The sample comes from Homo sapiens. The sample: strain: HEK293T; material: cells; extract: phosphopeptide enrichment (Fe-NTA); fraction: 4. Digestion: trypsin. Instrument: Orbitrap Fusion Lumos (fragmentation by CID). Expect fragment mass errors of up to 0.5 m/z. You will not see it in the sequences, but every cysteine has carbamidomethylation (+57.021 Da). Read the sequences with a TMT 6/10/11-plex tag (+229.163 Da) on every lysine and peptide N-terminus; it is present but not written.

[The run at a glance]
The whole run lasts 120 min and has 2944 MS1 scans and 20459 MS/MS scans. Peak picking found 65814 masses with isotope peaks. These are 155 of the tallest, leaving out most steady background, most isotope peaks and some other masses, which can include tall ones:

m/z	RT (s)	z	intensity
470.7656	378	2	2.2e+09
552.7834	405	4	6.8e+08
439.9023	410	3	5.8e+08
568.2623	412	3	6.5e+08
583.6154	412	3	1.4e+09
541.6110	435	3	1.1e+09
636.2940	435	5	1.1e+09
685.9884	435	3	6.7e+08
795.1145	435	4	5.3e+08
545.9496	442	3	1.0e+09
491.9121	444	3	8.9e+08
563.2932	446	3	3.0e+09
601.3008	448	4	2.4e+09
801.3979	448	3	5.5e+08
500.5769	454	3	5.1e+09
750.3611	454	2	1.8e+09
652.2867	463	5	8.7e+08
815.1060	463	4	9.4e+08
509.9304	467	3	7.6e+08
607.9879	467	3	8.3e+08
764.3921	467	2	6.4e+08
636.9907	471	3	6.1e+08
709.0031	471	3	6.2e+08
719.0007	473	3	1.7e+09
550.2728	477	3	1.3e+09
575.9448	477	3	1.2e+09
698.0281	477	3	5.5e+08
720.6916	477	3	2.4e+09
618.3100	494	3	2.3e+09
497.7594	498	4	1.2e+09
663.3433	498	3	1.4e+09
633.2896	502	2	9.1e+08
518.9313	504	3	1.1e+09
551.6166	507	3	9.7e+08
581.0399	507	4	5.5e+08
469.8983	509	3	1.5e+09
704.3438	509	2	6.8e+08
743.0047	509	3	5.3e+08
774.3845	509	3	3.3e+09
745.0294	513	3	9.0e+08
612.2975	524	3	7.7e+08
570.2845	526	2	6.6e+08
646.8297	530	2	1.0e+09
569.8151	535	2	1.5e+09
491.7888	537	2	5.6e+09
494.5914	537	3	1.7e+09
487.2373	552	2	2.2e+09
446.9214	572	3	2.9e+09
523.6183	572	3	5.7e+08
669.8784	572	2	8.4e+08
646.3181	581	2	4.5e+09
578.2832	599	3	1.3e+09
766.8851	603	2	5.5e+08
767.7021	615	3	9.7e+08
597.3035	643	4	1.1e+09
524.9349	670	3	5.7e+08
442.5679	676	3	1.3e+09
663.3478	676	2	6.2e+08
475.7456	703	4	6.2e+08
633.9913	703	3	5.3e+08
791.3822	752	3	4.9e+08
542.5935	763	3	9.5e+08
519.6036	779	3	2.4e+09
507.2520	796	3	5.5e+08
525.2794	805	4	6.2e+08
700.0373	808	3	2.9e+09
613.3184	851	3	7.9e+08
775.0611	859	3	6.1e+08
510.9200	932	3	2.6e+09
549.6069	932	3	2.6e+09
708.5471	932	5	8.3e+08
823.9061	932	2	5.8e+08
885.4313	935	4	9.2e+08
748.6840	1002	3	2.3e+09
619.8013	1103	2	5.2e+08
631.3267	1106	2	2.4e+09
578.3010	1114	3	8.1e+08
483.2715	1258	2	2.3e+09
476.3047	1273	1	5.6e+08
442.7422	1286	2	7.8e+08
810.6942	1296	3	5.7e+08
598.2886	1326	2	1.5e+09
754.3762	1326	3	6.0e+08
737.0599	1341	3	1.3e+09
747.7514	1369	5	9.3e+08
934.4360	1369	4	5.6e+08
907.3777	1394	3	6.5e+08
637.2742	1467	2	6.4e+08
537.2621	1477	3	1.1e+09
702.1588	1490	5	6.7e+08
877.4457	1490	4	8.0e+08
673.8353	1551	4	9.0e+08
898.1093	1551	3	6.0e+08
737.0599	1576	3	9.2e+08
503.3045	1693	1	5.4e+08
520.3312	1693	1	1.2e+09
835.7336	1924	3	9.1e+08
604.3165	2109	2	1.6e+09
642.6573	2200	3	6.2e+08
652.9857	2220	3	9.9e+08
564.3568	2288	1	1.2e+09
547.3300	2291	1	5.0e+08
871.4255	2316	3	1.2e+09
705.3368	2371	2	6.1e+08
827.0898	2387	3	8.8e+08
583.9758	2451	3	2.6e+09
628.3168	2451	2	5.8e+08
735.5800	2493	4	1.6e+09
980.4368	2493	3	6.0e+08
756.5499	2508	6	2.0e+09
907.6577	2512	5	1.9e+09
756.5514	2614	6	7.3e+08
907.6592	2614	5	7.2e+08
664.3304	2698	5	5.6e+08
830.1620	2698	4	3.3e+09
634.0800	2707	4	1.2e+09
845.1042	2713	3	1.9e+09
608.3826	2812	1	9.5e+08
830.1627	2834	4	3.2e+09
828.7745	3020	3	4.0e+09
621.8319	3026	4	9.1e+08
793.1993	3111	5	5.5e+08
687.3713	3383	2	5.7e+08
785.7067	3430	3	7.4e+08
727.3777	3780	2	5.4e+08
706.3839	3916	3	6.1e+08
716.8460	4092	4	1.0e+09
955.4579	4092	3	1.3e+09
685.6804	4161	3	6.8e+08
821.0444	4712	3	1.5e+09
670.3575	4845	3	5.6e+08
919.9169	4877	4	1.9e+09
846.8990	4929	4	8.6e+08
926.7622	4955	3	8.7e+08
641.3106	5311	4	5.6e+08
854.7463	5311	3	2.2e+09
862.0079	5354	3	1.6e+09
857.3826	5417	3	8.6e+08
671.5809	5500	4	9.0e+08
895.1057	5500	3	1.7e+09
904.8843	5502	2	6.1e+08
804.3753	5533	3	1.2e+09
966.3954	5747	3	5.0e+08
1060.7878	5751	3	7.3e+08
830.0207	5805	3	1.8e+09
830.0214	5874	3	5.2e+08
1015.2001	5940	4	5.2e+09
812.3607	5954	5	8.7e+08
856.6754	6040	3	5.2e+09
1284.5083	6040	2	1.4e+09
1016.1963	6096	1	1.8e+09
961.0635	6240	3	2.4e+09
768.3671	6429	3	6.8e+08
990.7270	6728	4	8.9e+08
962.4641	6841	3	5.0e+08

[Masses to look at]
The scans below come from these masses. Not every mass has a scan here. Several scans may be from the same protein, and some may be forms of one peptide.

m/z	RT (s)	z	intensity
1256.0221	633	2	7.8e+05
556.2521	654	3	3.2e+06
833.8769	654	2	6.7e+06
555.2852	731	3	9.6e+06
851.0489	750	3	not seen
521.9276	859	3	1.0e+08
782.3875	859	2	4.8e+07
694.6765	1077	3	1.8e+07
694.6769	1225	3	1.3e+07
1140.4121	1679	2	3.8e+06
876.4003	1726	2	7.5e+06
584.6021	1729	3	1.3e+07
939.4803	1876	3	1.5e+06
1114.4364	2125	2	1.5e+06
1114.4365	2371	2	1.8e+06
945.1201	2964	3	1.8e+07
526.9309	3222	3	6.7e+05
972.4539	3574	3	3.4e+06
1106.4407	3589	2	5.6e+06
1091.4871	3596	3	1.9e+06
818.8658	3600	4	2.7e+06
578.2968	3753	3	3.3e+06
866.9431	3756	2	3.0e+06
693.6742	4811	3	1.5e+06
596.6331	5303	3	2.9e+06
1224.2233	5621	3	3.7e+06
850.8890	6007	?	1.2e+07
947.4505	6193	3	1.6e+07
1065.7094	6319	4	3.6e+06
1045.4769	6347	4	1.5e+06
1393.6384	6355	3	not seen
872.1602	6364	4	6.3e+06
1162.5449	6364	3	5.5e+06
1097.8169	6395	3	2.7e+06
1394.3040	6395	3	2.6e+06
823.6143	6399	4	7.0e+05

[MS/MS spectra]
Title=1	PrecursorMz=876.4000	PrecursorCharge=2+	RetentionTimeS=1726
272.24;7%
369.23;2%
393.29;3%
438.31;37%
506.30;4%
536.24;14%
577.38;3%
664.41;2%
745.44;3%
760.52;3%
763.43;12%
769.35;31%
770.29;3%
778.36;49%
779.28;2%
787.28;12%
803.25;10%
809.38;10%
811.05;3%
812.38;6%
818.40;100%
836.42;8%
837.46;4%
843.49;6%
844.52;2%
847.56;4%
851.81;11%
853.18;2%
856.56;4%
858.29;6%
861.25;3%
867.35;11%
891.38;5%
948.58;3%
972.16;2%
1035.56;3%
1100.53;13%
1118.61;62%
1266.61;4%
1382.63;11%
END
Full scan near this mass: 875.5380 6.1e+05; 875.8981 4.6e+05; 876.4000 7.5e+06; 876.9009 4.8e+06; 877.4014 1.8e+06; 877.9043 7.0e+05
Best candidate: YIASVQGST[Phospho]PS[Phospho]PR, 98%
Peak assignments: 272.24 y2 | 536.24 y4 | 861.25 y7 | 393.29 b1 | 506.30 b2 | 577.38 b3 | 664.41 b4 | 763.43 b5 | 948.58 b7 | 1035.56 b8 | 438.31 y4-H3PO4 | 787.28 y6-NH3 | 891.38 y8-H3PO4 | 745.44 b5-H2O | 1118.61 b9-H3PO4 | 1382.63 b11-H3PO4 | 867.35 precursor-H2O++

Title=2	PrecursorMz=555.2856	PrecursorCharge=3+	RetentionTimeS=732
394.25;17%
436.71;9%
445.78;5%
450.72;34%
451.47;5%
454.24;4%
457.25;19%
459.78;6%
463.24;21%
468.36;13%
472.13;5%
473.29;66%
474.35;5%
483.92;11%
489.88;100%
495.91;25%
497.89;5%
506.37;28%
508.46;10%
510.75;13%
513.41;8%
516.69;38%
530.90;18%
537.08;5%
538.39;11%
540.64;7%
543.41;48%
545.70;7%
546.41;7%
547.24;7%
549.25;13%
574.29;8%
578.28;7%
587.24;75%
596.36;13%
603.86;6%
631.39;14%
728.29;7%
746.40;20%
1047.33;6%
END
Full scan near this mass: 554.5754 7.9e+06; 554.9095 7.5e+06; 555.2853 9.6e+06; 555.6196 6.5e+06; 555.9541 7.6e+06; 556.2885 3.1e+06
Best candidate: SHS[Phospho]PSIDGTPK, 80% or SHSPS[Phospho]IDGTPK, 15%
The doubt is over which residue is modified.
Peak assignments, taking the likeliest candidate: 473.29 y2 | 574.29 y3 | 631.39 y4 | 746.40 y5 | 454.24 b2 | 459.78 b6++ | 545.70 b8++ | 596.36 b9++ | 728.29 y5-H2O | 513.41 y8-H2O++ | 394.25 b5-H2O++ | 450.72 b6-H2O++ | 468.36 b7-H3PO4++ | 508.46 b7-H2O++ | 547.24 b9-H3PO4++ | 587.24 b9-H2O++ | 549.25 precursor-H2O+++ | 474.35 y2 M+1

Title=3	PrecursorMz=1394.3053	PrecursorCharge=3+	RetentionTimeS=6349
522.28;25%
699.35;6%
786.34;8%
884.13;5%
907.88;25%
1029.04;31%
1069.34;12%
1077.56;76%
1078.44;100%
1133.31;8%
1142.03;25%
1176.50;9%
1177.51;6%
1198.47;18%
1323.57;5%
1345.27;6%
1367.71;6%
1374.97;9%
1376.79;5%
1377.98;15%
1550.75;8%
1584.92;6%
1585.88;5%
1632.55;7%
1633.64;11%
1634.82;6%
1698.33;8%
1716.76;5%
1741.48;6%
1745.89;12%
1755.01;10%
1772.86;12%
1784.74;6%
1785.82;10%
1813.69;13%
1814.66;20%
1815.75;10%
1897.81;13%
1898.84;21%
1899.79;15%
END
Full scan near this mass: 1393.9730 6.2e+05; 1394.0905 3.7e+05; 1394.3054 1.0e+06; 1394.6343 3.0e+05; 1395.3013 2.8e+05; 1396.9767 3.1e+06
Best candidate: NLELSPEGEEQESLLQPDQPS[Phospho]PEFTFQYDPSYR picked at isotope +2, 75% or NLELSPEGEEQESLLQPDQPS[Phospho]PEFTFQ[Deamidated]YDPSYR picked at isotope +1, 5% or something unlisted, 20%
A deamidated peptide is hard to tell from a heavier isotope of the unmodified one.
Peak assignments, taking the likeliest candidate: 522.28 y4 | 1176.50 y9 | 1323.57 y10 | 1716.76 y13 | 1813.69 y14 | 1029.04 y16++ | 1077.56 y17++ | 699.35 b4 | 786.34 b5 | 1069.34 b8 | 1198.47 b9 | 1784.74 b14 | 1897.81 b15 | 1377.98 y23-H3PO4++ | 1177.51 y9 M+1

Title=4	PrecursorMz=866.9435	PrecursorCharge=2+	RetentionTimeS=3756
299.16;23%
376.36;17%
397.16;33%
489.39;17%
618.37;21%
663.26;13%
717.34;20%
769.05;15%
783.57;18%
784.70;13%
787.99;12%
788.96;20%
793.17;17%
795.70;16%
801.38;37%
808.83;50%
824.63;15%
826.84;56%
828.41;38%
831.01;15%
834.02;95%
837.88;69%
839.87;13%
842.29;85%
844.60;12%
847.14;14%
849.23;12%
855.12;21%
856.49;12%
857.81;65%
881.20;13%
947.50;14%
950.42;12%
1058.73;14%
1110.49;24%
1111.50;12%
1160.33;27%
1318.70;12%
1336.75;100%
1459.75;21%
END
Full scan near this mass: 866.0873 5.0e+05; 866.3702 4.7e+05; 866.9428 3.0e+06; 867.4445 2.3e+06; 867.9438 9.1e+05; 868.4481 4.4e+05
Best candidate: S[Phospho]PEYTEVELK, 99%
Peak assignments: 376.36 y1 | 489.39 y2 | 618.37 y3 | 717.34 y4 | 947.50 y6 | 1110.49 y7 | 1336.75 y9 | 397.16 b1 | 1318.70 y9-H2O | 857.81 precursor-H2O++ | 1111.50 y7 M+1

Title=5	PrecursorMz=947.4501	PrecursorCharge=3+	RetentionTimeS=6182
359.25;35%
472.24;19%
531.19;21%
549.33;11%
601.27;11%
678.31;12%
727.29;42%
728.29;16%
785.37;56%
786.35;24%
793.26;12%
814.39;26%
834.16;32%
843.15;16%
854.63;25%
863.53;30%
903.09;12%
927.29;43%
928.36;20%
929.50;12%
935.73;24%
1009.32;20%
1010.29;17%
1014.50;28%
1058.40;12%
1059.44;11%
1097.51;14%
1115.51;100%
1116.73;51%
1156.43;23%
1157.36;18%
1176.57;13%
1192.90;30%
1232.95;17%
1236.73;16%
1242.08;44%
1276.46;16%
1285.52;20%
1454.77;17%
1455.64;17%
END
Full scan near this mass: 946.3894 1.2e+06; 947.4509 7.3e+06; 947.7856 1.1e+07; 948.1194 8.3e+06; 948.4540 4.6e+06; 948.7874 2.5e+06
Best candidate: EGDPVSLSTPLETEFGS[Phospho]PSELSPR, 95%
Peak assignments: 472.24 y4 | 601.27 y5 | 785.37 y7 | 1009.32 y9 | 1156.43 y10 | 1285.52 y11 | 863.53 y15++ | 531.19 b3 | 727.29 b5 | 814.39 b6 | 927.29 b7 | 1014.50 b8 | 1115.51 b9 | 1454.77 b12 | 843.15 b14++ | 1097.51 b9-H2O | 834.16 b14-H2O++ | 359.25 y3 or b1 | 1192.90 b21-H3PO4++ or y23-H3PO4++ | 728.29 b5 M+1 | 786.35 y7 M+1 | 928.36 b7 M+1 | 1010.29 y9 M+1 | 1157.36 y10 M+1 | 1455.64 b12 M+1

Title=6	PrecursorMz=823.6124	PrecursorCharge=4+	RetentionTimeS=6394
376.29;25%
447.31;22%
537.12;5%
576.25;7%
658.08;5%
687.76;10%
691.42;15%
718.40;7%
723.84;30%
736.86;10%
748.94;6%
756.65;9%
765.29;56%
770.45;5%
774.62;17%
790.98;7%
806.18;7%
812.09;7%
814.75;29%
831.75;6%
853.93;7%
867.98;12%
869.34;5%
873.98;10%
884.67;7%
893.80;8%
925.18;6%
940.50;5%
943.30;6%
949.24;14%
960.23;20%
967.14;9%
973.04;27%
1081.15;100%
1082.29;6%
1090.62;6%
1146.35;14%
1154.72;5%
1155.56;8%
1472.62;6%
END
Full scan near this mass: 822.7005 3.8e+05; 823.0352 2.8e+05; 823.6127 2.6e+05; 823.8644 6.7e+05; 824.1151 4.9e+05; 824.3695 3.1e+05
Best candidate: IFLDLDT[Phospho]DDDLNSDDYEYEDEAK, 85% or something unlisted, 15%
Peak assignments: 376.29 y1 | 447.31 y2 | 576.25 y3 | 691.42 y4 | 853.93 y12++ | 718.40 b4 | 1472.62 b10 | 736.86 b10++ | 893.80 b13++ | 1090.62 b16++ | 960.23 b15-H3PO4++

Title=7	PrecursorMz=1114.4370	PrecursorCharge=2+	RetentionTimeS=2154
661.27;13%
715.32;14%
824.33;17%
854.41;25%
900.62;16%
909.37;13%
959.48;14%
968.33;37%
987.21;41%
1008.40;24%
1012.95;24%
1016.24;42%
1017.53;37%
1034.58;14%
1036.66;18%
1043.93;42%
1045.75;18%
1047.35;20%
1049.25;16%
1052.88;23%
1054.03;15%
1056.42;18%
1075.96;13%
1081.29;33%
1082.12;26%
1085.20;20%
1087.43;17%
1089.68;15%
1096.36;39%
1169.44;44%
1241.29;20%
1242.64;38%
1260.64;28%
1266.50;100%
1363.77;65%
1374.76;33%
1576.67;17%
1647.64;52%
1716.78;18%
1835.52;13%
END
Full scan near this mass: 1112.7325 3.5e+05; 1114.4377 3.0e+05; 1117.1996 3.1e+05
Best candidate: SGAM[Oxidation]S[Phospho]PMSWNSDASTSEAS, 80% or something unlisted, 20%
Peak assignments: 854.41 y9 | 968.33 y10 | 1241.29 y12 | 987.21 b7 | 1260.64 b9 | 1374.76 b10 | 1576.67 b12 | 1647.64 b13 | 1835.52 b15 | 661.27 b5-H3PO4 | 1056.42 b8-H2O | 1363.77 b11-H3PO4 | 1716.78 b14-H2O | 959.48 a7

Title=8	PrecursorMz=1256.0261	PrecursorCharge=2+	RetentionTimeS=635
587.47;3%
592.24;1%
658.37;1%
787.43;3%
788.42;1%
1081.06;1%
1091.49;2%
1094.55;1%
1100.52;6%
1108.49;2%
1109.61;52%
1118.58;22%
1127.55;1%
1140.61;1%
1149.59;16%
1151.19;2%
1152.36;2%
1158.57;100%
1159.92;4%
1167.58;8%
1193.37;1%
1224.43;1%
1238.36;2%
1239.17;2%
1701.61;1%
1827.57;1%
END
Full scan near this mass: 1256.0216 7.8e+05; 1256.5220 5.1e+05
Best candidate: KAES[Phospho]S[Phospho]S[Phospho]DEEEESEK, 65% or something unlisted, 35%
Peak assignments: 592.24 y3 | 1108.49 y7 | 587.47 b1 | 658.37 b2 | 787.43 b3 | 788.42 b3 M+1

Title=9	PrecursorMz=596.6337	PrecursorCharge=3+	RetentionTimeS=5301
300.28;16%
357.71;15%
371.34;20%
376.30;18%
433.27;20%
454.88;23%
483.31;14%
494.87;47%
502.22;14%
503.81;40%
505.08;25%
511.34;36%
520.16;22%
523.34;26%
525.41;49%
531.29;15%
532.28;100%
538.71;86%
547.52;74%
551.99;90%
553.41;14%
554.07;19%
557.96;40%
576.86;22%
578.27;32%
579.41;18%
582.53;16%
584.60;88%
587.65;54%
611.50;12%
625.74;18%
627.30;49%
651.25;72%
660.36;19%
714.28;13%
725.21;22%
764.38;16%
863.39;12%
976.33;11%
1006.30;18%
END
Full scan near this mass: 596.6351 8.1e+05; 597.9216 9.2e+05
Best candidate: SQS[Phospho]LPTTLLS[Phospho]PVR, 55% or S[Phospho]QSLPTTLLS[Phospho]PVR, 35% or SQSLPT[Phospho]TLLS[Phospho]PVR, 5%
The doubt is over which residue is modified.
Peak assignments, taking the likeliest candidate: 371.34 y3 | 651.25 y5 | 764.38 y6 | 433.27 y7++ | 532.28 y9++ | 725.21 b4 | 625.74 b9++ | 553.41 y5-H3PO4 | 483.31 y9-H3PO4++ | 523.34 y9-H2O++ | 627.30 b4-H3PO4 | 503.81 b7-H2O++ | 576.86 b9-H3PO4++ | 660.36 b10-H3PO4++ | 520.16 y4-H2O or b8-H3PO4++

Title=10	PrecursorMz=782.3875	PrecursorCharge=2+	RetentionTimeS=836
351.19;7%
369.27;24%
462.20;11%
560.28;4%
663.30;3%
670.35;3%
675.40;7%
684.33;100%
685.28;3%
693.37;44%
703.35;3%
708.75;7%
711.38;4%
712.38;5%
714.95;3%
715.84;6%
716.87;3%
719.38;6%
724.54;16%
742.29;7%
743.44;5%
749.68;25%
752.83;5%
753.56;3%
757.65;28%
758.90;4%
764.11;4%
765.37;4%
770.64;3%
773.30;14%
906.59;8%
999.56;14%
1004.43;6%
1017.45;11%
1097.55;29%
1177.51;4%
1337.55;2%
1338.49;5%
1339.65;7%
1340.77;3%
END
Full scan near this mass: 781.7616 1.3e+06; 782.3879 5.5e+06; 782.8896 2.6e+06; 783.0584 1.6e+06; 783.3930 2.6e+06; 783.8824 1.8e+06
Best candidate: YS[Phospho]PKT[Phospho]PPR, 90%
Peak assignments: 369.27 y3 | 1004.43 y6 | 560.28 b2 | 351.19 y3-H2O | 906.59 y6-H3PO4 | 462.20 b2-H3PO4 | 1097.55 b5-H3PO4 | 1177.51 b5-H2O | 773.30 precursor-H2O++

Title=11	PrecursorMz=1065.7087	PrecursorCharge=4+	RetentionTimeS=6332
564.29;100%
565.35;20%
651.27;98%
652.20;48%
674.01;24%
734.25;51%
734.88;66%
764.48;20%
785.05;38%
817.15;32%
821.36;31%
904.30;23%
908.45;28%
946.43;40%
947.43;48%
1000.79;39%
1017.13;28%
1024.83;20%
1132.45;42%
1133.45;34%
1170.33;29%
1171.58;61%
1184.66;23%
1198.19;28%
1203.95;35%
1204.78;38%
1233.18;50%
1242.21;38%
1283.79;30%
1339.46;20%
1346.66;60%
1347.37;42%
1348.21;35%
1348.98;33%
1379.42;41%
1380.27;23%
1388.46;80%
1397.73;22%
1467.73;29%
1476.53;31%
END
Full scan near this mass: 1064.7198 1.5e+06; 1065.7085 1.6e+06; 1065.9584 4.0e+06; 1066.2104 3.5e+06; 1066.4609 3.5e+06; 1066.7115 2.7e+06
Best candidate: TADAMNLSVDVESSQDGDSDEDTT[Phospho]PSLDFSGLSPYER, 25% or TADAMNLSVDVESSQDGDS[Phospho]DEDTTPSLDFSGLSPYER, 20% or TADAMNLSVDVES[Phospho]SQDGDSDEDTTPSLDFSGLSPYER, 15% or TADAMNLSVDVESS[Phospho]QDGDSDEDTTPSLDFSGLSPYER, 15% or something unlisted, 25%
The doubt is over which residue is modified.
Peak assignments, taking the likeliest candidate: 564.29 y4 | 651.27 y5 | 764.48 y6 | 821.36 y7 | 908.45 y8 | 1170.33 y10 | 1467.73 y13 | 1184.66 y21++ | 1242.21 y22++ | 946.43 b7 | 1132.45 b9 | 1346.66 b11 | 674.01 b11++ | 565.35 y4 M+1 | 652.20 y5 M+1 | 1133.45 b9 M+1

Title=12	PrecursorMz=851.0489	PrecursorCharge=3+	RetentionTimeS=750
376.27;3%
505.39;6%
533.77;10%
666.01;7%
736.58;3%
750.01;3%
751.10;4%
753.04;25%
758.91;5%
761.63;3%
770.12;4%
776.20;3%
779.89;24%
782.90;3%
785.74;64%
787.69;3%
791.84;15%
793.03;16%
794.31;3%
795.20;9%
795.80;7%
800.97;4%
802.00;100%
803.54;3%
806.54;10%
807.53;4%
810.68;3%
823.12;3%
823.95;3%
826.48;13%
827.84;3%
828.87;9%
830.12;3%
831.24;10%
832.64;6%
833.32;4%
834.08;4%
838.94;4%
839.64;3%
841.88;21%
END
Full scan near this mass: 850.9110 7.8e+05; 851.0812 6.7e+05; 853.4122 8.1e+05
Best candidate: none found

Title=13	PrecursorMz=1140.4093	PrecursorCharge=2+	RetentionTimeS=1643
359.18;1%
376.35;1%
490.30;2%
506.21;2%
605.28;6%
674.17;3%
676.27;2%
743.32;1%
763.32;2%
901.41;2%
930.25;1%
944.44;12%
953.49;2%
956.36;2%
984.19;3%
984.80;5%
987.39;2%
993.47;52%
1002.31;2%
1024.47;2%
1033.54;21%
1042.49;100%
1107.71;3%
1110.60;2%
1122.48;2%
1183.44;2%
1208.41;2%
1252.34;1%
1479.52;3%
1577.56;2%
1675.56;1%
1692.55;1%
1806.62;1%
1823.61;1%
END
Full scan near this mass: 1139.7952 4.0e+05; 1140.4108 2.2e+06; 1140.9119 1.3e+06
Best candidate: EFVS[Phospho]S[Phospho]DES[Phospho]S[Phospho]SGENK, 75% or EFVS[Phospho]S[Phospho]DES[Phospho]SS[Phospho]GENK, 10% or something unlisted, 15%
The doubt is over which residue is modified.
Peak assignments, taking the likeliest candidate: 490.30 y2 | 676.27 y4 | 763.32 y5 | 930.25 y6 | 506.21 b2 | 605.28 b3 | 1183.44 b7 | 1208.41 y8-H2O | 1577.56 y11-H3PO4 | 1823.61 y13-H3PO4 | 674.17 b4-H3PO4 | 956.36 b6-H3PO4 | 1252.34 b8-H3PO4 | 1692.55 b12-H3PO4 | 1806.62 b13-H3PO4

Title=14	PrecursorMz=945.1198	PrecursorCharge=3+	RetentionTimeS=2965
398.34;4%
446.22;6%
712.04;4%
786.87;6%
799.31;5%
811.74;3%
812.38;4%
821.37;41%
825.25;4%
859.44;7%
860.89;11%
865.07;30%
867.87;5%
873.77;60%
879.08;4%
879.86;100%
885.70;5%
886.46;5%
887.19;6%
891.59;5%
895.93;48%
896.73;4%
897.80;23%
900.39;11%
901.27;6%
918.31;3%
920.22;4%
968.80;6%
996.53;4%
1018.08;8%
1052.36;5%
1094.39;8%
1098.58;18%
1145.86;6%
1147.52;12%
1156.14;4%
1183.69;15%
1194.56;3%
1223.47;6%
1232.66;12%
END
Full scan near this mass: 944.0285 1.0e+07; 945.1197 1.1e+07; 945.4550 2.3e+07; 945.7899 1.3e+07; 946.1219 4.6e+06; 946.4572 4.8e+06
Best candidate: TDHGAEIVYKS[Phospho]PVVSGDTS[Phospho]PR, 80% or TDHGAEIVYKS[Phospho]PVVSGDT[Phospho]SPR, 5%
The doubt is over which residue is modified.
Peak assignments, taking the likeliest candidate: 712.04 y6 | 799.31 y7 | 1094.39 y10 | 1194.56 y19++ | 446.22 b2 | 786.87 b10++ | 1018.08 b14++ | 1147.52 b17++ | 996.53 y10-H3PO4 | 821.37 b11-H3PO4++ | 1098.58 b17-H3PO4++ | 1232.66 b19-H3PO4++ | 812.38 a6

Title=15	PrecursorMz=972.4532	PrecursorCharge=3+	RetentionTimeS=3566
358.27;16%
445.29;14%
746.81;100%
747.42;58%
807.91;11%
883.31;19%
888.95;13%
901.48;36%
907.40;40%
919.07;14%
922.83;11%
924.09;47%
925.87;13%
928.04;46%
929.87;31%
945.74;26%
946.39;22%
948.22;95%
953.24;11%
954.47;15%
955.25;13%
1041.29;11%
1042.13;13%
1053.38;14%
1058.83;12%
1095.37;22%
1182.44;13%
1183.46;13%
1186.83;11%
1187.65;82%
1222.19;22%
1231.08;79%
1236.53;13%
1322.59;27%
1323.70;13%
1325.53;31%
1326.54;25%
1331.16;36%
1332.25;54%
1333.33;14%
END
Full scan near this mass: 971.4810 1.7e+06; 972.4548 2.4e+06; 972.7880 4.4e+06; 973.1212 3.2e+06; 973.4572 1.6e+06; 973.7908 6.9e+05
Best candidate: QSPSPSEVSQS[Phospho]PGREVMSYAQAQR, 60% or QSPSPSEVS[Phospho]QSPGREVMSYAQAQR, 25% or something unlisted, 15%
The doubt is over which residue is modified.
Peak assignments, taking the likeliest candidate: 954.47 y8 | 1053.38 y9 | 1182.44 y10 | 746.81 y13++ | 1187.65 y21++ | 1236.53 y22++ | 358.27 b1 | 445.29 b2 | 888.95 y16-H3PO4++ | 1325.53 b11-H3PO4 | 883.31 b15-H3PO4++ | 1322.59 b23-H3PO4++ | 1095.37 y19++ or y20-H3PO4++ | 1326.54 b11-H3PO4 M+1

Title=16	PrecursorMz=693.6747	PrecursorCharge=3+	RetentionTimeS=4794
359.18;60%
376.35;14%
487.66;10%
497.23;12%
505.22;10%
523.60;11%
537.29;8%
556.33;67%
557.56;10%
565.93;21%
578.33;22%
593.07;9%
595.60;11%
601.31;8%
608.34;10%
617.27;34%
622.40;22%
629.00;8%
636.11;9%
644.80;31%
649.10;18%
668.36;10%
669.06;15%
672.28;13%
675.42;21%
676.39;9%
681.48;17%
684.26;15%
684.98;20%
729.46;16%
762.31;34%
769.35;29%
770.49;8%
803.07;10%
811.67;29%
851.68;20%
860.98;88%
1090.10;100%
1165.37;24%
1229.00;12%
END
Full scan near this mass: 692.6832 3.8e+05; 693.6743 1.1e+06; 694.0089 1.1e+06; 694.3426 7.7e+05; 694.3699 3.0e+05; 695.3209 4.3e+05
Best candidate: NVIPDT[Phospho]PPST[Phospho]PLVPSR, 50% or NVIPDT[Phospho]PPS[Phospho]TPLVPSR, 40%
The doubt is over which residue is modified.
Peak assignments, taking the likeliest candidate: 359.18 y3 | 668.36 y6 | 565.93 y10++ | 762.31 y13++ | 556.33 b3 | 811.67 b12++ | 860.98 b13++ | 376.35 y7-H3PO4++

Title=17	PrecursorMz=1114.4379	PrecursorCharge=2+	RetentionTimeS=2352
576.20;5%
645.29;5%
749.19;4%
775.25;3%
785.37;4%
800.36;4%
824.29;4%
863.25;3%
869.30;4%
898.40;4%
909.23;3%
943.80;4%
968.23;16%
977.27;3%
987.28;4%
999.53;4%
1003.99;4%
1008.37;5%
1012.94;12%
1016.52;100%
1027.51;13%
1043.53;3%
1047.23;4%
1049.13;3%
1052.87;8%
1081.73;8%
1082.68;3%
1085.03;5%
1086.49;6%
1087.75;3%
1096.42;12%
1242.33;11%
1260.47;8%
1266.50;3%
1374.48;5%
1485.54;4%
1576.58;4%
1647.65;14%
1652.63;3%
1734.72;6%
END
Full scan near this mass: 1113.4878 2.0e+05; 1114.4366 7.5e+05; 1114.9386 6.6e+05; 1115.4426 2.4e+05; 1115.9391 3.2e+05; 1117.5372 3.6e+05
Best candidate: SGAMS[Phospho]PM[Oxidation]SWNSDASTSEAS, 85% or something unlisted, 15%
Peak assignments: 968.23 y10 | 1485.54 y14 | 1652.63 y15 | 576.20 b4 | 987.28 b7 | 1260.47 b9 | 1374.48 b10 | 1576.58 b12 | 1647.65 b13 | 1734.72 b14 | 749.19 y8-H2O | 645.29 b5-H3PO4 | 1242.33 b9-H2O

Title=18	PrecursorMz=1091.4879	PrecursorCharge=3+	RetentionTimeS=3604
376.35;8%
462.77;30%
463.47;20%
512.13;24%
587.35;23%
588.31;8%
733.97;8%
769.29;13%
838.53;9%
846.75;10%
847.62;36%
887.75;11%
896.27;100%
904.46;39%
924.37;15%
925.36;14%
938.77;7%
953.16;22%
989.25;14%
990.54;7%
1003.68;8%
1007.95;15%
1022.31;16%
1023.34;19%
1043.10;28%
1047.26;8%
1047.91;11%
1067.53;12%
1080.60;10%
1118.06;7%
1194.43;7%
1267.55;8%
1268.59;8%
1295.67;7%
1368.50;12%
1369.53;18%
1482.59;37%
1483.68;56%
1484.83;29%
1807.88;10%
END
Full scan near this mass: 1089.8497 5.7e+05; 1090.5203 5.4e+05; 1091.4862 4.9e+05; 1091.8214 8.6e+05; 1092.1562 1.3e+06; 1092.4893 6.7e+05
Best candidate: NDQDTWDYTNPNLSGQGDPGS[Phospho]NPNK, 90%
Peak assignments: 376.35 y1 | 587.35 y3 | 925.36 y6 | 463.47 y6++ | 1022.31 y7 | 512.13 y7++ | 1194.43 y9 | 733.97 y12++ | 896.27 y15++ | 953.16 y16++ | 1003.68 y17++ | 989.25 b6 | 1267.55 b8 | 1368.50 b9 | 1482.59 b10 | 924.37 y7-H3PO4 | 462.77 y7-H3PO4++ | 838.53 b12-H2O++ or y14-H2O++ | 847.62 y14++ or b12++ | 588.31 y3 M+1 | 1268.59 b8 M+1

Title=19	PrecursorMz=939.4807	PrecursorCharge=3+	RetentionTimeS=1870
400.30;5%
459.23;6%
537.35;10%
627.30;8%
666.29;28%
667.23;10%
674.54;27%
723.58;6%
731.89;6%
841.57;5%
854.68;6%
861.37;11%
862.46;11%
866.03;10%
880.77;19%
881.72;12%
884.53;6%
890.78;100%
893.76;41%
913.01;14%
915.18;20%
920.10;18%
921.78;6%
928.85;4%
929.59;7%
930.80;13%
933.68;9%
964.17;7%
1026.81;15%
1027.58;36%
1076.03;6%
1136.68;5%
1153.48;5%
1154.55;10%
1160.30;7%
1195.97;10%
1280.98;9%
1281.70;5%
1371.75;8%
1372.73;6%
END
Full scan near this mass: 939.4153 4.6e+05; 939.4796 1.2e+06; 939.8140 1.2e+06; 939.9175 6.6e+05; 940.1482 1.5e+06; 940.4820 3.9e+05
Best candidate: VAHEPVAPPEDKES[Phospho]ESEAK, 50% or VAHEPVAPPEDKESES[Phospho]EAK, 45%
The doubt is over which residue is modified.
Peak assignments, taking the likeliest candidate: 723.58 y8++ | 1027.58 y14++ | 1076.03 y15++ | 400.30 b2 | 537.35 b3 | 666.29 b4 | 1371.75 b11 | 861.37 y6-H3PO4 | 674.54 y8-H3PO4++ | 731.89 y9-H3PO4++ | 928.85 y13-H3PO4++ | 1160.30 y17-H3PO4++ | 1195.97 y18-H3PO4++ | 964.17 b14-H3PO4++ | 1136.68 b17-H3PO4++ | 893.76 y11++ or y12-H3PO4++ | 667.23 b4 M+1 | 1372.73 b11 M+1

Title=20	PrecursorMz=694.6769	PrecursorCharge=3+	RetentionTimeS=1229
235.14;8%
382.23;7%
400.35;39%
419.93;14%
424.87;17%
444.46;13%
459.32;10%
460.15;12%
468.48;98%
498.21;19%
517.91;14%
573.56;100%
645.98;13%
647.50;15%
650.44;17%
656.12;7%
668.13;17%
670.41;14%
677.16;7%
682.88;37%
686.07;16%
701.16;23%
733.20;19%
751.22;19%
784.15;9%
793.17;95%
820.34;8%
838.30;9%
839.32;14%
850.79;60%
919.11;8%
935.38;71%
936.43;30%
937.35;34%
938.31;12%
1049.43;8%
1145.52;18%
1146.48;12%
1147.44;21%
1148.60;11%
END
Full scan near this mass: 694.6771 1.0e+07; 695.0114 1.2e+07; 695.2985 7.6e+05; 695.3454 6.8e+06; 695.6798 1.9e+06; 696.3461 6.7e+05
Best candidate: TS[Phospho]PSSPAPLPHQEATPR, 85% or TSPSS[Phospho]PAPLPHQEATPR, 10%
The doubt is over which residue is modified.
Peak assignments, taking the likeliest candidate: 838.30 y7 | 419.93 y7++ | 935.38 y8 | 468.48 y8++ | 1145.52 y10 | 573.56 y10++ | 793.17 y15++ | 498.21 b2 | 937.35 b7 | 517.91 b8++ | 1147.44 b9 | 459.32 y8-H2O++ | 751.22 b5-H2O | 839.32 b7-H3PO4 | 1049.43 b9-H3PO4 | 701.16 y6 or y13++ | 936.43 y8 M+1 | 938.31 b7 M+1 | 1146.48 y10 M+1 | 1148.60 b9 M+1

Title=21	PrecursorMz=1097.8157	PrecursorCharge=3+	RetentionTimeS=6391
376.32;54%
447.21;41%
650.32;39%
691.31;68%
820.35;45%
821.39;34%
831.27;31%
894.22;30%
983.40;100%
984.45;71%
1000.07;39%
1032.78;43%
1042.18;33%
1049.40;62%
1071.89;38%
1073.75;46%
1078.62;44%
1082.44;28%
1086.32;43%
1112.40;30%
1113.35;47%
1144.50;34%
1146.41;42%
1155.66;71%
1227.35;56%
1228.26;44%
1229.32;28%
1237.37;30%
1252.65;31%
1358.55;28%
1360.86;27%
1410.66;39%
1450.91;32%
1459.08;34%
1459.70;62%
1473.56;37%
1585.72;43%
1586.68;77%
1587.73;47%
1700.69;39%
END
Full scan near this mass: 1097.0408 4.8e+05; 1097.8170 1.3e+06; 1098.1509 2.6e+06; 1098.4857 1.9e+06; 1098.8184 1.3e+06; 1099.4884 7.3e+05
Best candidate: IFLDLDT[Phospho]DDDLNSDDYEYEDEAK, 40% or IFLDLDTDDDLNS[Phospho]DDYEYEDEAK, 30% or IFLDLDTDDDLNSDDY[Phospho]EYEDEAK, 15%
The doubt is over which residue is modified.
Peak assignments, taking the likeliest candidate: 376.32 y1 | 447.21 y2 | 691.31 y4 | 820.35 y5 | 983.40 y6 | 1112.40 y7 | 1585.72 b11 | 894.22 b13++ | 1358.55 b20++ | 1459.08 b22++ | 1144.50 b8-H3PO4 | 1000.07 b15-H2O++ | 984.45 y6 M+1

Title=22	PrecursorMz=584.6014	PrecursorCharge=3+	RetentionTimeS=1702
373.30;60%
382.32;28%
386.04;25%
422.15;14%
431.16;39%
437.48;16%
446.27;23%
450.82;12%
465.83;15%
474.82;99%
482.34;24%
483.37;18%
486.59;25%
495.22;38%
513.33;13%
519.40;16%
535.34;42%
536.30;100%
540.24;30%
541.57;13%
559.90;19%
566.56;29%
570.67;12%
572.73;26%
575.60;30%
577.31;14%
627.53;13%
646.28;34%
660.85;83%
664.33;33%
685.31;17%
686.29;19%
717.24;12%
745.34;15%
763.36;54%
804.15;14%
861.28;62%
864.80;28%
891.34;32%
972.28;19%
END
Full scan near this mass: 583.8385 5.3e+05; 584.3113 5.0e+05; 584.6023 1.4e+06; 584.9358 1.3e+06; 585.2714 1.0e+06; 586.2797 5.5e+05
The same neutral mass as scan 1, at another charge and at about the same time. Shared peaks include that scan's b3, b4, b5, y4 and y7.
Best candidate: YIASVQGST[Phospho]PS[Phospho]PR, 90% or YIASVQGS[Phospho]TPS[Phospho]PR, 5%
The doubt is over which residue is modified.
Peak assignments, taking the likeliest candidate: 536.30 y4 | 717.24 y5 | 804.15 y6 | 861.28 y7 | 431.16 y7++ | 495.22 y8++ | 577.31 b3 | 664.33 b4 | 763.36 b5 | 474.82 b7++ | 972.28 y8-NH3 | 745.34 b5-H2O | 465.83 b7-H2O++ | 559.90 b9-H3PO4++ | 382.32 y7-H3PO4++ or b5++ | 422.15 y7-H2O++ or y3-NH3 | 446.27 b6++ or y8-H3PO4++ | 891.34 b6 or y8-H3PO4

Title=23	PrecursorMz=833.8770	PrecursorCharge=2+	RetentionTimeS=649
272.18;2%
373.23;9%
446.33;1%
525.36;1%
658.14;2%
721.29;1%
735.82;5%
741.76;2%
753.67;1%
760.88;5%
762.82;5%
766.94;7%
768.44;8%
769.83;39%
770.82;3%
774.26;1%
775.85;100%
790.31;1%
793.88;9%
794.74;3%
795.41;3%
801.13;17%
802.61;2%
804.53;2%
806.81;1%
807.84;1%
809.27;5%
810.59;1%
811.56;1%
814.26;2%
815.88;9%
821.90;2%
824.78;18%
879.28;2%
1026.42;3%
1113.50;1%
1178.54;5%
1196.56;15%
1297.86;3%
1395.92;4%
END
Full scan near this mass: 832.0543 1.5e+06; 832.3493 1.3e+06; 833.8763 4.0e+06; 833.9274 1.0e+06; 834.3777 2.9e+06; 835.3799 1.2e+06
Best candidate: SESSTSAFST[Phospho]PTR, 95%
Peak assignments: 373.23 y3 | 1026.42 b8 | 1113.50 b9 | 1196.56 b10-H3PO4 | 824.78 precursor-H2O++

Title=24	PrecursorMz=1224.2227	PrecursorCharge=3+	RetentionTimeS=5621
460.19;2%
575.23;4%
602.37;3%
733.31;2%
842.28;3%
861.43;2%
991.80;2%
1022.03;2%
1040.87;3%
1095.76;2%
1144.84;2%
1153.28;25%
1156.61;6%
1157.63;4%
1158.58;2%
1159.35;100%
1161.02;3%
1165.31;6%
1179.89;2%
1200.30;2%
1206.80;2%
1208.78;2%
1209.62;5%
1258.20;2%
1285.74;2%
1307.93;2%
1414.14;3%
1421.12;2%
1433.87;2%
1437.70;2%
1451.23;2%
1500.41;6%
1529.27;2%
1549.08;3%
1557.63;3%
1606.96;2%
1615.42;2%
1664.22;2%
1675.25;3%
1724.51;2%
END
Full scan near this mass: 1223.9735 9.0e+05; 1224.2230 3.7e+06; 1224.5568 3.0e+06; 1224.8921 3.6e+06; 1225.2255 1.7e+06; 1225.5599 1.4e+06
Best candidate: DDDAYKT[Phospho]EDS[Phospho]DDIHFEPVVQMPEK, 55% or DDDAY[Phospho]KTEDS[Phospho]DDIHFEPVVQMPEK, 35% or something unlisted, 10%
The doubt is over which residue is modified.
Peak assignments, taking the likeliest candidate: 602.37 y3 | 861.43 y5 | 1156.61 y8 | 1285.74 y9 | 842.28 y12++ | 460.19 b2 | 575.23 b3 | 1153.28 y17-H2O++ | 1157.63 y8 M+1

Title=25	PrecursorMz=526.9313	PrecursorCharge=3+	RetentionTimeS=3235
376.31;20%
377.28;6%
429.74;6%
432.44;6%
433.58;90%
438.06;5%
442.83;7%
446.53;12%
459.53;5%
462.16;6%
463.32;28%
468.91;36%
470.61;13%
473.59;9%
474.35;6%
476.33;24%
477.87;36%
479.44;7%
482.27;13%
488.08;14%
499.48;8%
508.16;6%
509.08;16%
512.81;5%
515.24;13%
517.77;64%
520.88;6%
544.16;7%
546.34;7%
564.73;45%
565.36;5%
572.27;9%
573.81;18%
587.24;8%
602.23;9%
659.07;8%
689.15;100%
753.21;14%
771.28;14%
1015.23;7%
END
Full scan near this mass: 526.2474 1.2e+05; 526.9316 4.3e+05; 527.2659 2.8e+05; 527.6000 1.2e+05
Best candidate: unassigned

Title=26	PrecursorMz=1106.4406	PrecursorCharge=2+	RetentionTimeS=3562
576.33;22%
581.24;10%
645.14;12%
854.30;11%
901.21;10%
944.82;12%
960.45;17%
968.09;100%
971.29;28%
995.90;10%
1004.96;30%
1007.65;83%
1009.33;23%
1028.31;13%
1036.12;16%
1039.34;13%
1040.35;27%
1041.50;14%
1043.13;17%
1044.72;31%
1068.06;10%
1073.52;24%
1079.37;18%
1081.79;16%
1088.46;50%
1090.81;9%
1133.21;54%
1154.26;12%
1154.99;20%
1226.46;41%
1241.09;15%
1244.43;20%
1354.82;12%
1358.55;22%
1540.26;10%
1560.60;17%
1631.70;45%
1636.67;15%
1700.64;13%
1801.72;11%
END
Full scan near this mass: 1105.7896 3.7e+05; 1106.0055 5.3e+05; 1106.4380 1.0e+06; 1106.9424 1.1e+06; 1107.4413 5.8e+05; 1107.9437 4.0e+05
Relative to scan 17, this peptide measures about 15.99 Da lighter. Recurring here: scan 17's b4 and y10. Moved by the same mass: scan 17's b7 to 971.29, b9 to 1244.43, b10 to 1358.55, b12 to 1560.60, b13 to 1631.70.
Best candidate: SGAMS[Phospho]PMSWNSDASTSEAS, 90%
Peak assignments: 581.24 y6 | 854.30 y9 | 968.09 y10 | 1154.26 y11 | 1636.67 y15 | 576.33 b4 | 971.29 b7 | 1244.43 b9 | 1358.55 b10 | 1560.60 b12 | 1631.70 b13 | 645.14 b5-H3PO4 | 960.45 b8-H3PO4 | 1040.35 b8-H2O | 1226.46 b9-H2O | 1700.64 b14-H2O | 1801.72 b15-H2O | 1041.50 b8-H2O M+1

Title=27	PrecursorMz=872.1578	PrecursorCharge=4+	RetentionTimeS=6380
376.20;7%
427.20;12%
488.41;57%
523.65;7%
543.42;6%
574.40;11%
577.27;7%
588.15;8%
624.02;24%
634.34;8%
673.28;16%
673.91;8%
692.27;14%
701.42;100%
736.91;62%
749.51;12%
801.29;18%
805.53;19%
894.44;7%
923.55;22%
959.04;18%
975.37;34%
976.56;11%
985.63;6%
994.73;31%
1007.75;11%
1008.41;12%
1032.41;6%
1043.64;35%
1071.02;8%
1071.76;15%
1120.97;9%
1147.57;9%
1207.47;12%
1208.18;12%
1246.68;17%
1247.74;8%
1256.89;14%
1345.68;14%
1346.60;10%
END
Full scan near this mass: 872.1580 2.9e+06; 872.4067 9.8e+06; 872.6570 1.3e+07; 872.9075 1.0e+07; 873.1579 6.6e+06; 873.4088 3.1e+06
Best candidate: ISIFDNLDVVS[Phospho]EDEEAPEEAPENGSNK, 90%
Peak assignments: 376.20 y1 | 577.27 y3 | 634.34 y4 | 523.65 y8++ | 588.15 y9++ | 801.29 y13++ | 1071.02 y17++ | 543.42 b3 | 805.53 b5 | 1032.41 b7 | 1147.57 b8 | 574.40 b8++ | 1246.68 b9 | 624.02 b9++ | 1345.68 b10 | 1008.41 b15++ | 1043.64 b16++ | 1256.89 b20++ | 1071.76 y18-H3PO4++ | 894.44 b14-H3PO4++ | 959.04 b15-H3PO4++ | 994.73 b16-H3PO4++ | 1207.47 b20-H3PO4++ | 1120.97 y18++ or y19-H3PO4++ | 1247.74 b9 M+1 | 1346.60 b10 M+1

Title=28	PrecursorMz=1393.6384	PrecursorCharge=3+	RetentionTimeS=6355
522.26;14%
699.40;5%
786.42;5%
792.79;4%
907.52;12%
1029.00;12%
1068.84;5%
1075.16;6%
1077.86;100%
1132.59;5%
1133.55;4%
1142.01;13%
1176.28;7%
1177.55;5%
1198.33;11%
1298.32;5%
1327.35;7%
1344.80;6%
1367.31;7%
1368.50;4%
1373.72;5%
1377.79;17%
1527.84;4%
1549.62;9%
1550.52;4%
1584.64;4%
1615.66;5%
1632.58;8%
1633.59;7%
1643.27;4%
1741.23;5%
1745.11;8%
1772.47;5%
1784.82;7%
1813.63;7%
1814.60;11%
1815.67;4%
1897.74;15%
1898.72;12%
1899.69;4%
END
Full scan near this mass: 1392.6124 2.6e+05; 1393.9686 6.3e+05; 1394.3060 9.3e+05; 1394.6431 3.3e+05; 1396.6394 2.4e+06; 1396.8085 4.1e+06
Best candidate: NLELSPEGEEQESLLQPDQPS[Phospho]PEFTFQYDPSYR, 85% or something unlisted, 15%
Peak assignments: 522.26 y4 | 1075.16 y8 | 1176.28 y9 | 1549.62 y12 | 1813.63 y14 | 907.52 y14++ | 1029.00 y16++ | 1077.86 y17++ | 699.40 b4 | 786.42 b5 | 1198.33 b9 | 1327.35 b10 | 1584.64 b12 | 1784.82 b14 | 1897.74 b15 | 1377.79 y23-H3PO4++ | 1550.52 y12 M+1 | 1898.72 b15 M+1

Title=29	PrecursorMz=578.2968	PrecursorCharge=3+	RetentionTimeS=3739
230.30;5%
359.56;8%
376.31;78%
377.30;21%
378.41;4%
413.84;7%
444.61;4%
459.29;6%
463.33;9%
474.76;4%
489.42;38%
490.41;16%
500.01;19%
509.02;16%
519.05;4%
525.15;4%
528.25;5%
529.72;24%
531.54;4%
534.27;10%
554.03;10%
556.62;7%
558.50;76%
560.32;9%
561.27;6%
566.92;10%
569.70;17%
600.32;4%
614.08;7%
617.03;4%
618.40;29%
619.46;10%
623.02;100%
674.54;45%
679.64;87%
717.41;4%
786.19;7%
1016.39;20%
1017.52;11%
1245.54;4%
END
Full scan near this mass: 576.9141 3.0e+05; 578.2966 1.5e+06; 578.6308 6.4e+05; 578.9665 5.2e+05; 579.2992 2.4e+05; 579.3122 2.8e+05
Same neutral mass as scan 4, at another charge and at about the same time. Recurring here: that scan's y1, y2, y3 and y4.
Best candidate: S[Phospho]PEYTEVELK, 90% or SPEY[Phospho]TEVELK, 10%
The doubt is over which residue is modified.
Peak assignments, taking the likeliest candidate: 376.31 y1 | 489.42 y2 | 618.40 y3 | 717.41 y4 | 359.56 y4++ | 474.76 y6++ | 786.19 b4 | 1016.39 b6 | 509.02 b6++ | 558.50 b7++ | 623.02 b8++ | 679.64 b9++ | 600.32 y3-H2O | 525.15 b3-H3PO4 | 500.01 b6-H2O++ | 377.30 y1 M+1 | 490.41 y2 M+1 | 619.46 y3 M+1

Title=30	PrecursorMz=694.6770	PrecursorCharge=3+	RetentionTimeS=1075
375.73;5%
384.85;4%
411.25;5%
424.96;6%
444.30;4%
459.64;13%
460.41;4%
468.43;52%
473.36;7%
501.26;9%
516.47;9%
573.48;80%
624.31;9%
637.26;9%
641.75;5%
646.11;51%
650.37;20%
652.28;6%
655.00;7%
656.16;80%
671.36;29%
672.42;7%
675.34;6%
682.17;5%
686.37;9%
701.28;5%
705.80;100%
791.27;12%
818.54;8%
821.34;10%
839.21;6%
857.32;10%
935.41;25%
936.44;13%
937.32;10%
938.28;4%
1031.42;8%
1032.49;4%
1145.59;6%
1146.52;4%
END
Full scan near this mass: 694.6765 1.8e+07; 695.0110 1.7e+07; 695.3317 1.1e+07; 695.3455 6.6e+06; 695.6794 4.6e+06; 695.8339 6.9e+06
Best candidate: TS[Phospho]PSSPAPLPHQEATPR, 45% or TSPSS[Phospho]PAPLPHQEATPR, 25% or T[Phospho]SPSSPAPLPHQEATPR, 15% or TSPS[Phospho]SPAPLPHQEATPR, 15%
The doubt is over which residue is modified.
Peak assignments, taking the likeliest candidate: 444.30 y4 | 701.28 y6 | 935.41 y8 | 468.43 y8++ | 1145.59 y10 | 682.17 b4 | 821.34 y7-NH3 | 671.36 b5-H3PO4 | 857.32 b15-H3PO4++ | 459.64 y8-NH3++ or y8-H2O++ | 573.48 y10++ or y5 | 672.42 b5-H3PO4 M+1 | 936.44 y8 M+1

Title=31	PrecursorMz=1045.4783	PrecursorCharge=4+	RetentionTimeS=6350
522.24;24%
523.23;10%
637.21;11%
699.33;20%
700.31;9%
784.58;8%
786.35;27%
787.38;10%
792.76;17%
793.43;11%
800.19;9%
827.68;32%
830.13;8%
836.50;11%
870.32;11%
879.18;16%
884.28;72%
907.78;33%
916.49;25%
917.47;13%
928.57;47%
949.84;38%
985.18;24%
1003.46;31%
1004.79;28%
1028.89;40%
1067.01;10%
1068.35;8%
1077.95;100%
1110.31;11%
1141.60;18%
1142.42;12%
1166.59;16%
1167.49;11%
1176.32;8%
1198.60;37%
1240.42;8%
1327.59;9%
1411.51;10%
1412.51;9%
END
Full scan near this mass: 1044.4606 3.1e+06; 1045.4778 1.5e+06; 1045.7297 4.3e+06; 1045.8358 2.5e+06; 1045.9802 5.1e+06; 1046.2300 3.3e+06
The same neutral mass as scan 28, at another charge and at about the same time. Shared peaks include that scan's b4, b5, b9, b10, y4, y9, y14++ and y16++.
Best candidate: NLELSPEGEEQESLLQPDQPS[Phospho]PEFTFQYDPSYR, 75% or NLELSPEGEEQESLLQPDQPSPEFT[Phospho]FQYDPSYR, 10% or something unlisted, 15%
The doubt is over which residue is modified.
Peak assignments, taking the likeliest candidate: 522.24 y4 | 637.21 y5 | 800.19 y6 | 928.57 y7 | 1176.32 y9 | 907.78 y14++ | 1028.89 y16++ | 1141.60 y18++ | 699.33 b4 | 786.35 b5 | 1198.60 b9 | 1327.59 b10 | 836.50 b13++ | 523.23 y4 M+1 | 700.31 b4 M+1 | 787.38 b5 M+1

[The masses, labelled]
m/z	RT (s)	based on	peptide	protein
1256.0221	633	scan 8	KAES[Phospho]S[Phospho]S[Phospho]DEEEESEK (uncertain)	PHIP, if the peptide is right
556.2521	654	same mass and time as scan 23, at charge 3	SESSTSAFST[Phospho]PTR	PHIP
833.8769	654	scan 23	SESSTSAFST[Phospho]PTR	PHIP
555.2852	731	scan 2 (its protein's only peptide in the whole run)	SHS[Phospho]PSIDGTPK (site uncertain)	PAPOLG (rests on one peptide)
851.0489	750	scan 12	unlabelled	-
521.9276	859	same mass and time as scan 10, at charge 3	YS[Phospho]PKT[Phospho]PPR	RANBP2 (or a close relative)
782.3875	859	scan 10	YS[Phospho]PKT[Phospho]PPR	RANBP2 (or a close relative)
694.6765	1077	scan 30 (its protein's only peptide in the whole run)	TS[Phospho]PSSPAPLPHQEATPR (site uncertain)	SLC4A2 (rests on one peptide)
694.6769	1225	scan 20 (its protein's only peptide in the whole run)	TS[Phospho]PSSPAPLPHQEATPR (site uncertain)	SLC4A2 (rests on one peptide)
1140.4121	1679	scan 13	EFVS[Phospho]S[Phospho]DES[Phospho]S[Phospho]SGENK (site uncertain)	SSRP1
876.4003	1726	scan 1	YIASVQGST[Phospho]PS[Phospho]PR	RANBP2
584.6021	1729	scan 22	YIASVQGST[Phospho]PS[Phospho]PR (site uncertain)	RANBP2
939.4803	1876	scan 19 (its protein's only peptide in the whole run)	VAHEPVAPPEDKES[Phospho]ESEAK (site uncertain)	CDS2 (rests on one peptide)
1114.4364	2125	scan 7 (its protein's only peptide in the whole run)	SGAM[Oxidation]S[Phospho]PMSWNSDASTSEAS (uncertain)	FADD, if the peptide is right (rests on one peptide)
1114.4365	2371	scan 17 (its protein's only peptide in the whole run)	SGAMS[Phospho]PM[Oxidation]SWNSDASTSEAS	FADD (rests on one peptide)
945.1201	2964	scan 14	TDHGAEIVYKS[Phospho]PVVSGDTS[Phospho]PR (site uncertain)	MAPT
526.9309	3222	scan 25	unlabelled	-
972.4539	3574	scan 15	QSPSPSEVSQS[Phospho]PGREVMSYAQAQR (site uncertain)	BRPF1
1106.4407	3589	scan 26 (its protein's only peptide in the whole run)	SGAMS[Phospho]PMSWNSDASTSEAS	FADD (rests on one peptide)
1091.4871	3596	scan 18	NDQDTWDYTNPNLSGQGDPGS[Phospho]NPNK	HNRNPL
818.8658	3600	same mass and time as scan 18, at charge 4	NDQDTWDYTNPNLSGQGDPGS[Phospho]NPNK	HNRNPL
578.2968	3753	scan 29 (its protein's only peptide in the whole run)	S[Phospho]PEYTEVELK (site uncertain)	RBM20 (rests on one peptide)
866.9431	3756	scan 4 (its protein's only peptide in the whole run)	S[Phospho]PEYTEVELK	RBM20 (rests on one peptide)
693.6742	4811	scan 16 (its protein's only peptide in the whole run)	NVIPDT[Phospho]PPST[Phospho]PLVPSR (site uncertain)	AKAP11 (rests on one peptide)
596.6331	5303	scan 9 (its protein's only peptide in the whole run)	SQS[Phospho]LPTTLLS[Phospho]PVR (site uncertain)	ITPRID2 (rests on one peptide)
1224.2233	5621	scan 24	DDDAYKT[Phospho]EDS[Phospho]DDIHFEPVVQMPEK (site uncertain)	RANBP2 (or a close relative)
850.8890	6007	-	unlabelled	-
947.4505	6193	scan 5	EGDPVSLSTPLETEFGS[Phospho]PSELSPR	WRAP53
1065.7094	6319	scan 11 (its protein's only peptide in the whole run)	TADAMNLSVDVESSQDGDSDEDTT[Phospho]PSLDFSGLSPYER (only a guess)	WDR76, if the peptide is right (rests on one peptide)
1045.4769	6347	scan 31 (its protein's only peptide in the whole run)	NLELSPEGEEQESLLQPDQPS[Phospho]PEFTFQYDPSYR (site uncertain)	GPRASP2 (rests on one peptide)
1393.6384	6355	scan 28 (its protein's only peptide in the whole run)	NLELSPEGEEQESLLQPDQPS[Phospho]PEFTFQYDPSYR	GPRASP2 (rests on one peptide)
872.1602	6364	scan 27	ISIFDNLDVVS[Phospho]EDEEAPEEAPENGSNK	BRPF1
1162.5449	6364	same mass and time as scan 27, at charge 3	ISIFDNLDVVS[Phospho]EDEEAPEEAPENGSNK	BRPF1
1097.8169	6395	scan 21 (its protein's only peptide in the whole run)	IFLDLDT[Phospho]DDDLNSDDYEYEDEAK (site uncertain)	USP13 (rests on one peptide)
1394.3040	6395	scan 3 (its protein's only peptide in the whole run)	NLELSPEGEEQESLLQPDQPS[Phospho]PEFTFQYDPSYR picked at isotope +2 (uncertain)	GPRASP2 (rests on one peptide)
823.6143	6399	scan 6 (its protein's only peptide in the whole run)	IFLDLDT[Phospho]DDDLNSDDYEYEDEAK	USP13 (rests on one peptide)

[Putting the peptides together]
- Scans 1, 10, 22 and 24: 3 peptides of E3 SUMO-protein ligase RanBP2 (RANBP2, P49792). These scans cover residues 11-23, 795-802 and 1999-2022 of its 3224 residues. 2 of the peptides could also come from a close relative.
- Scans 15 and 27: 2 peptides of Peregrin (BRPF1, P55201). These scans cover residues 74-97 and 110-136 of its 1214 residues.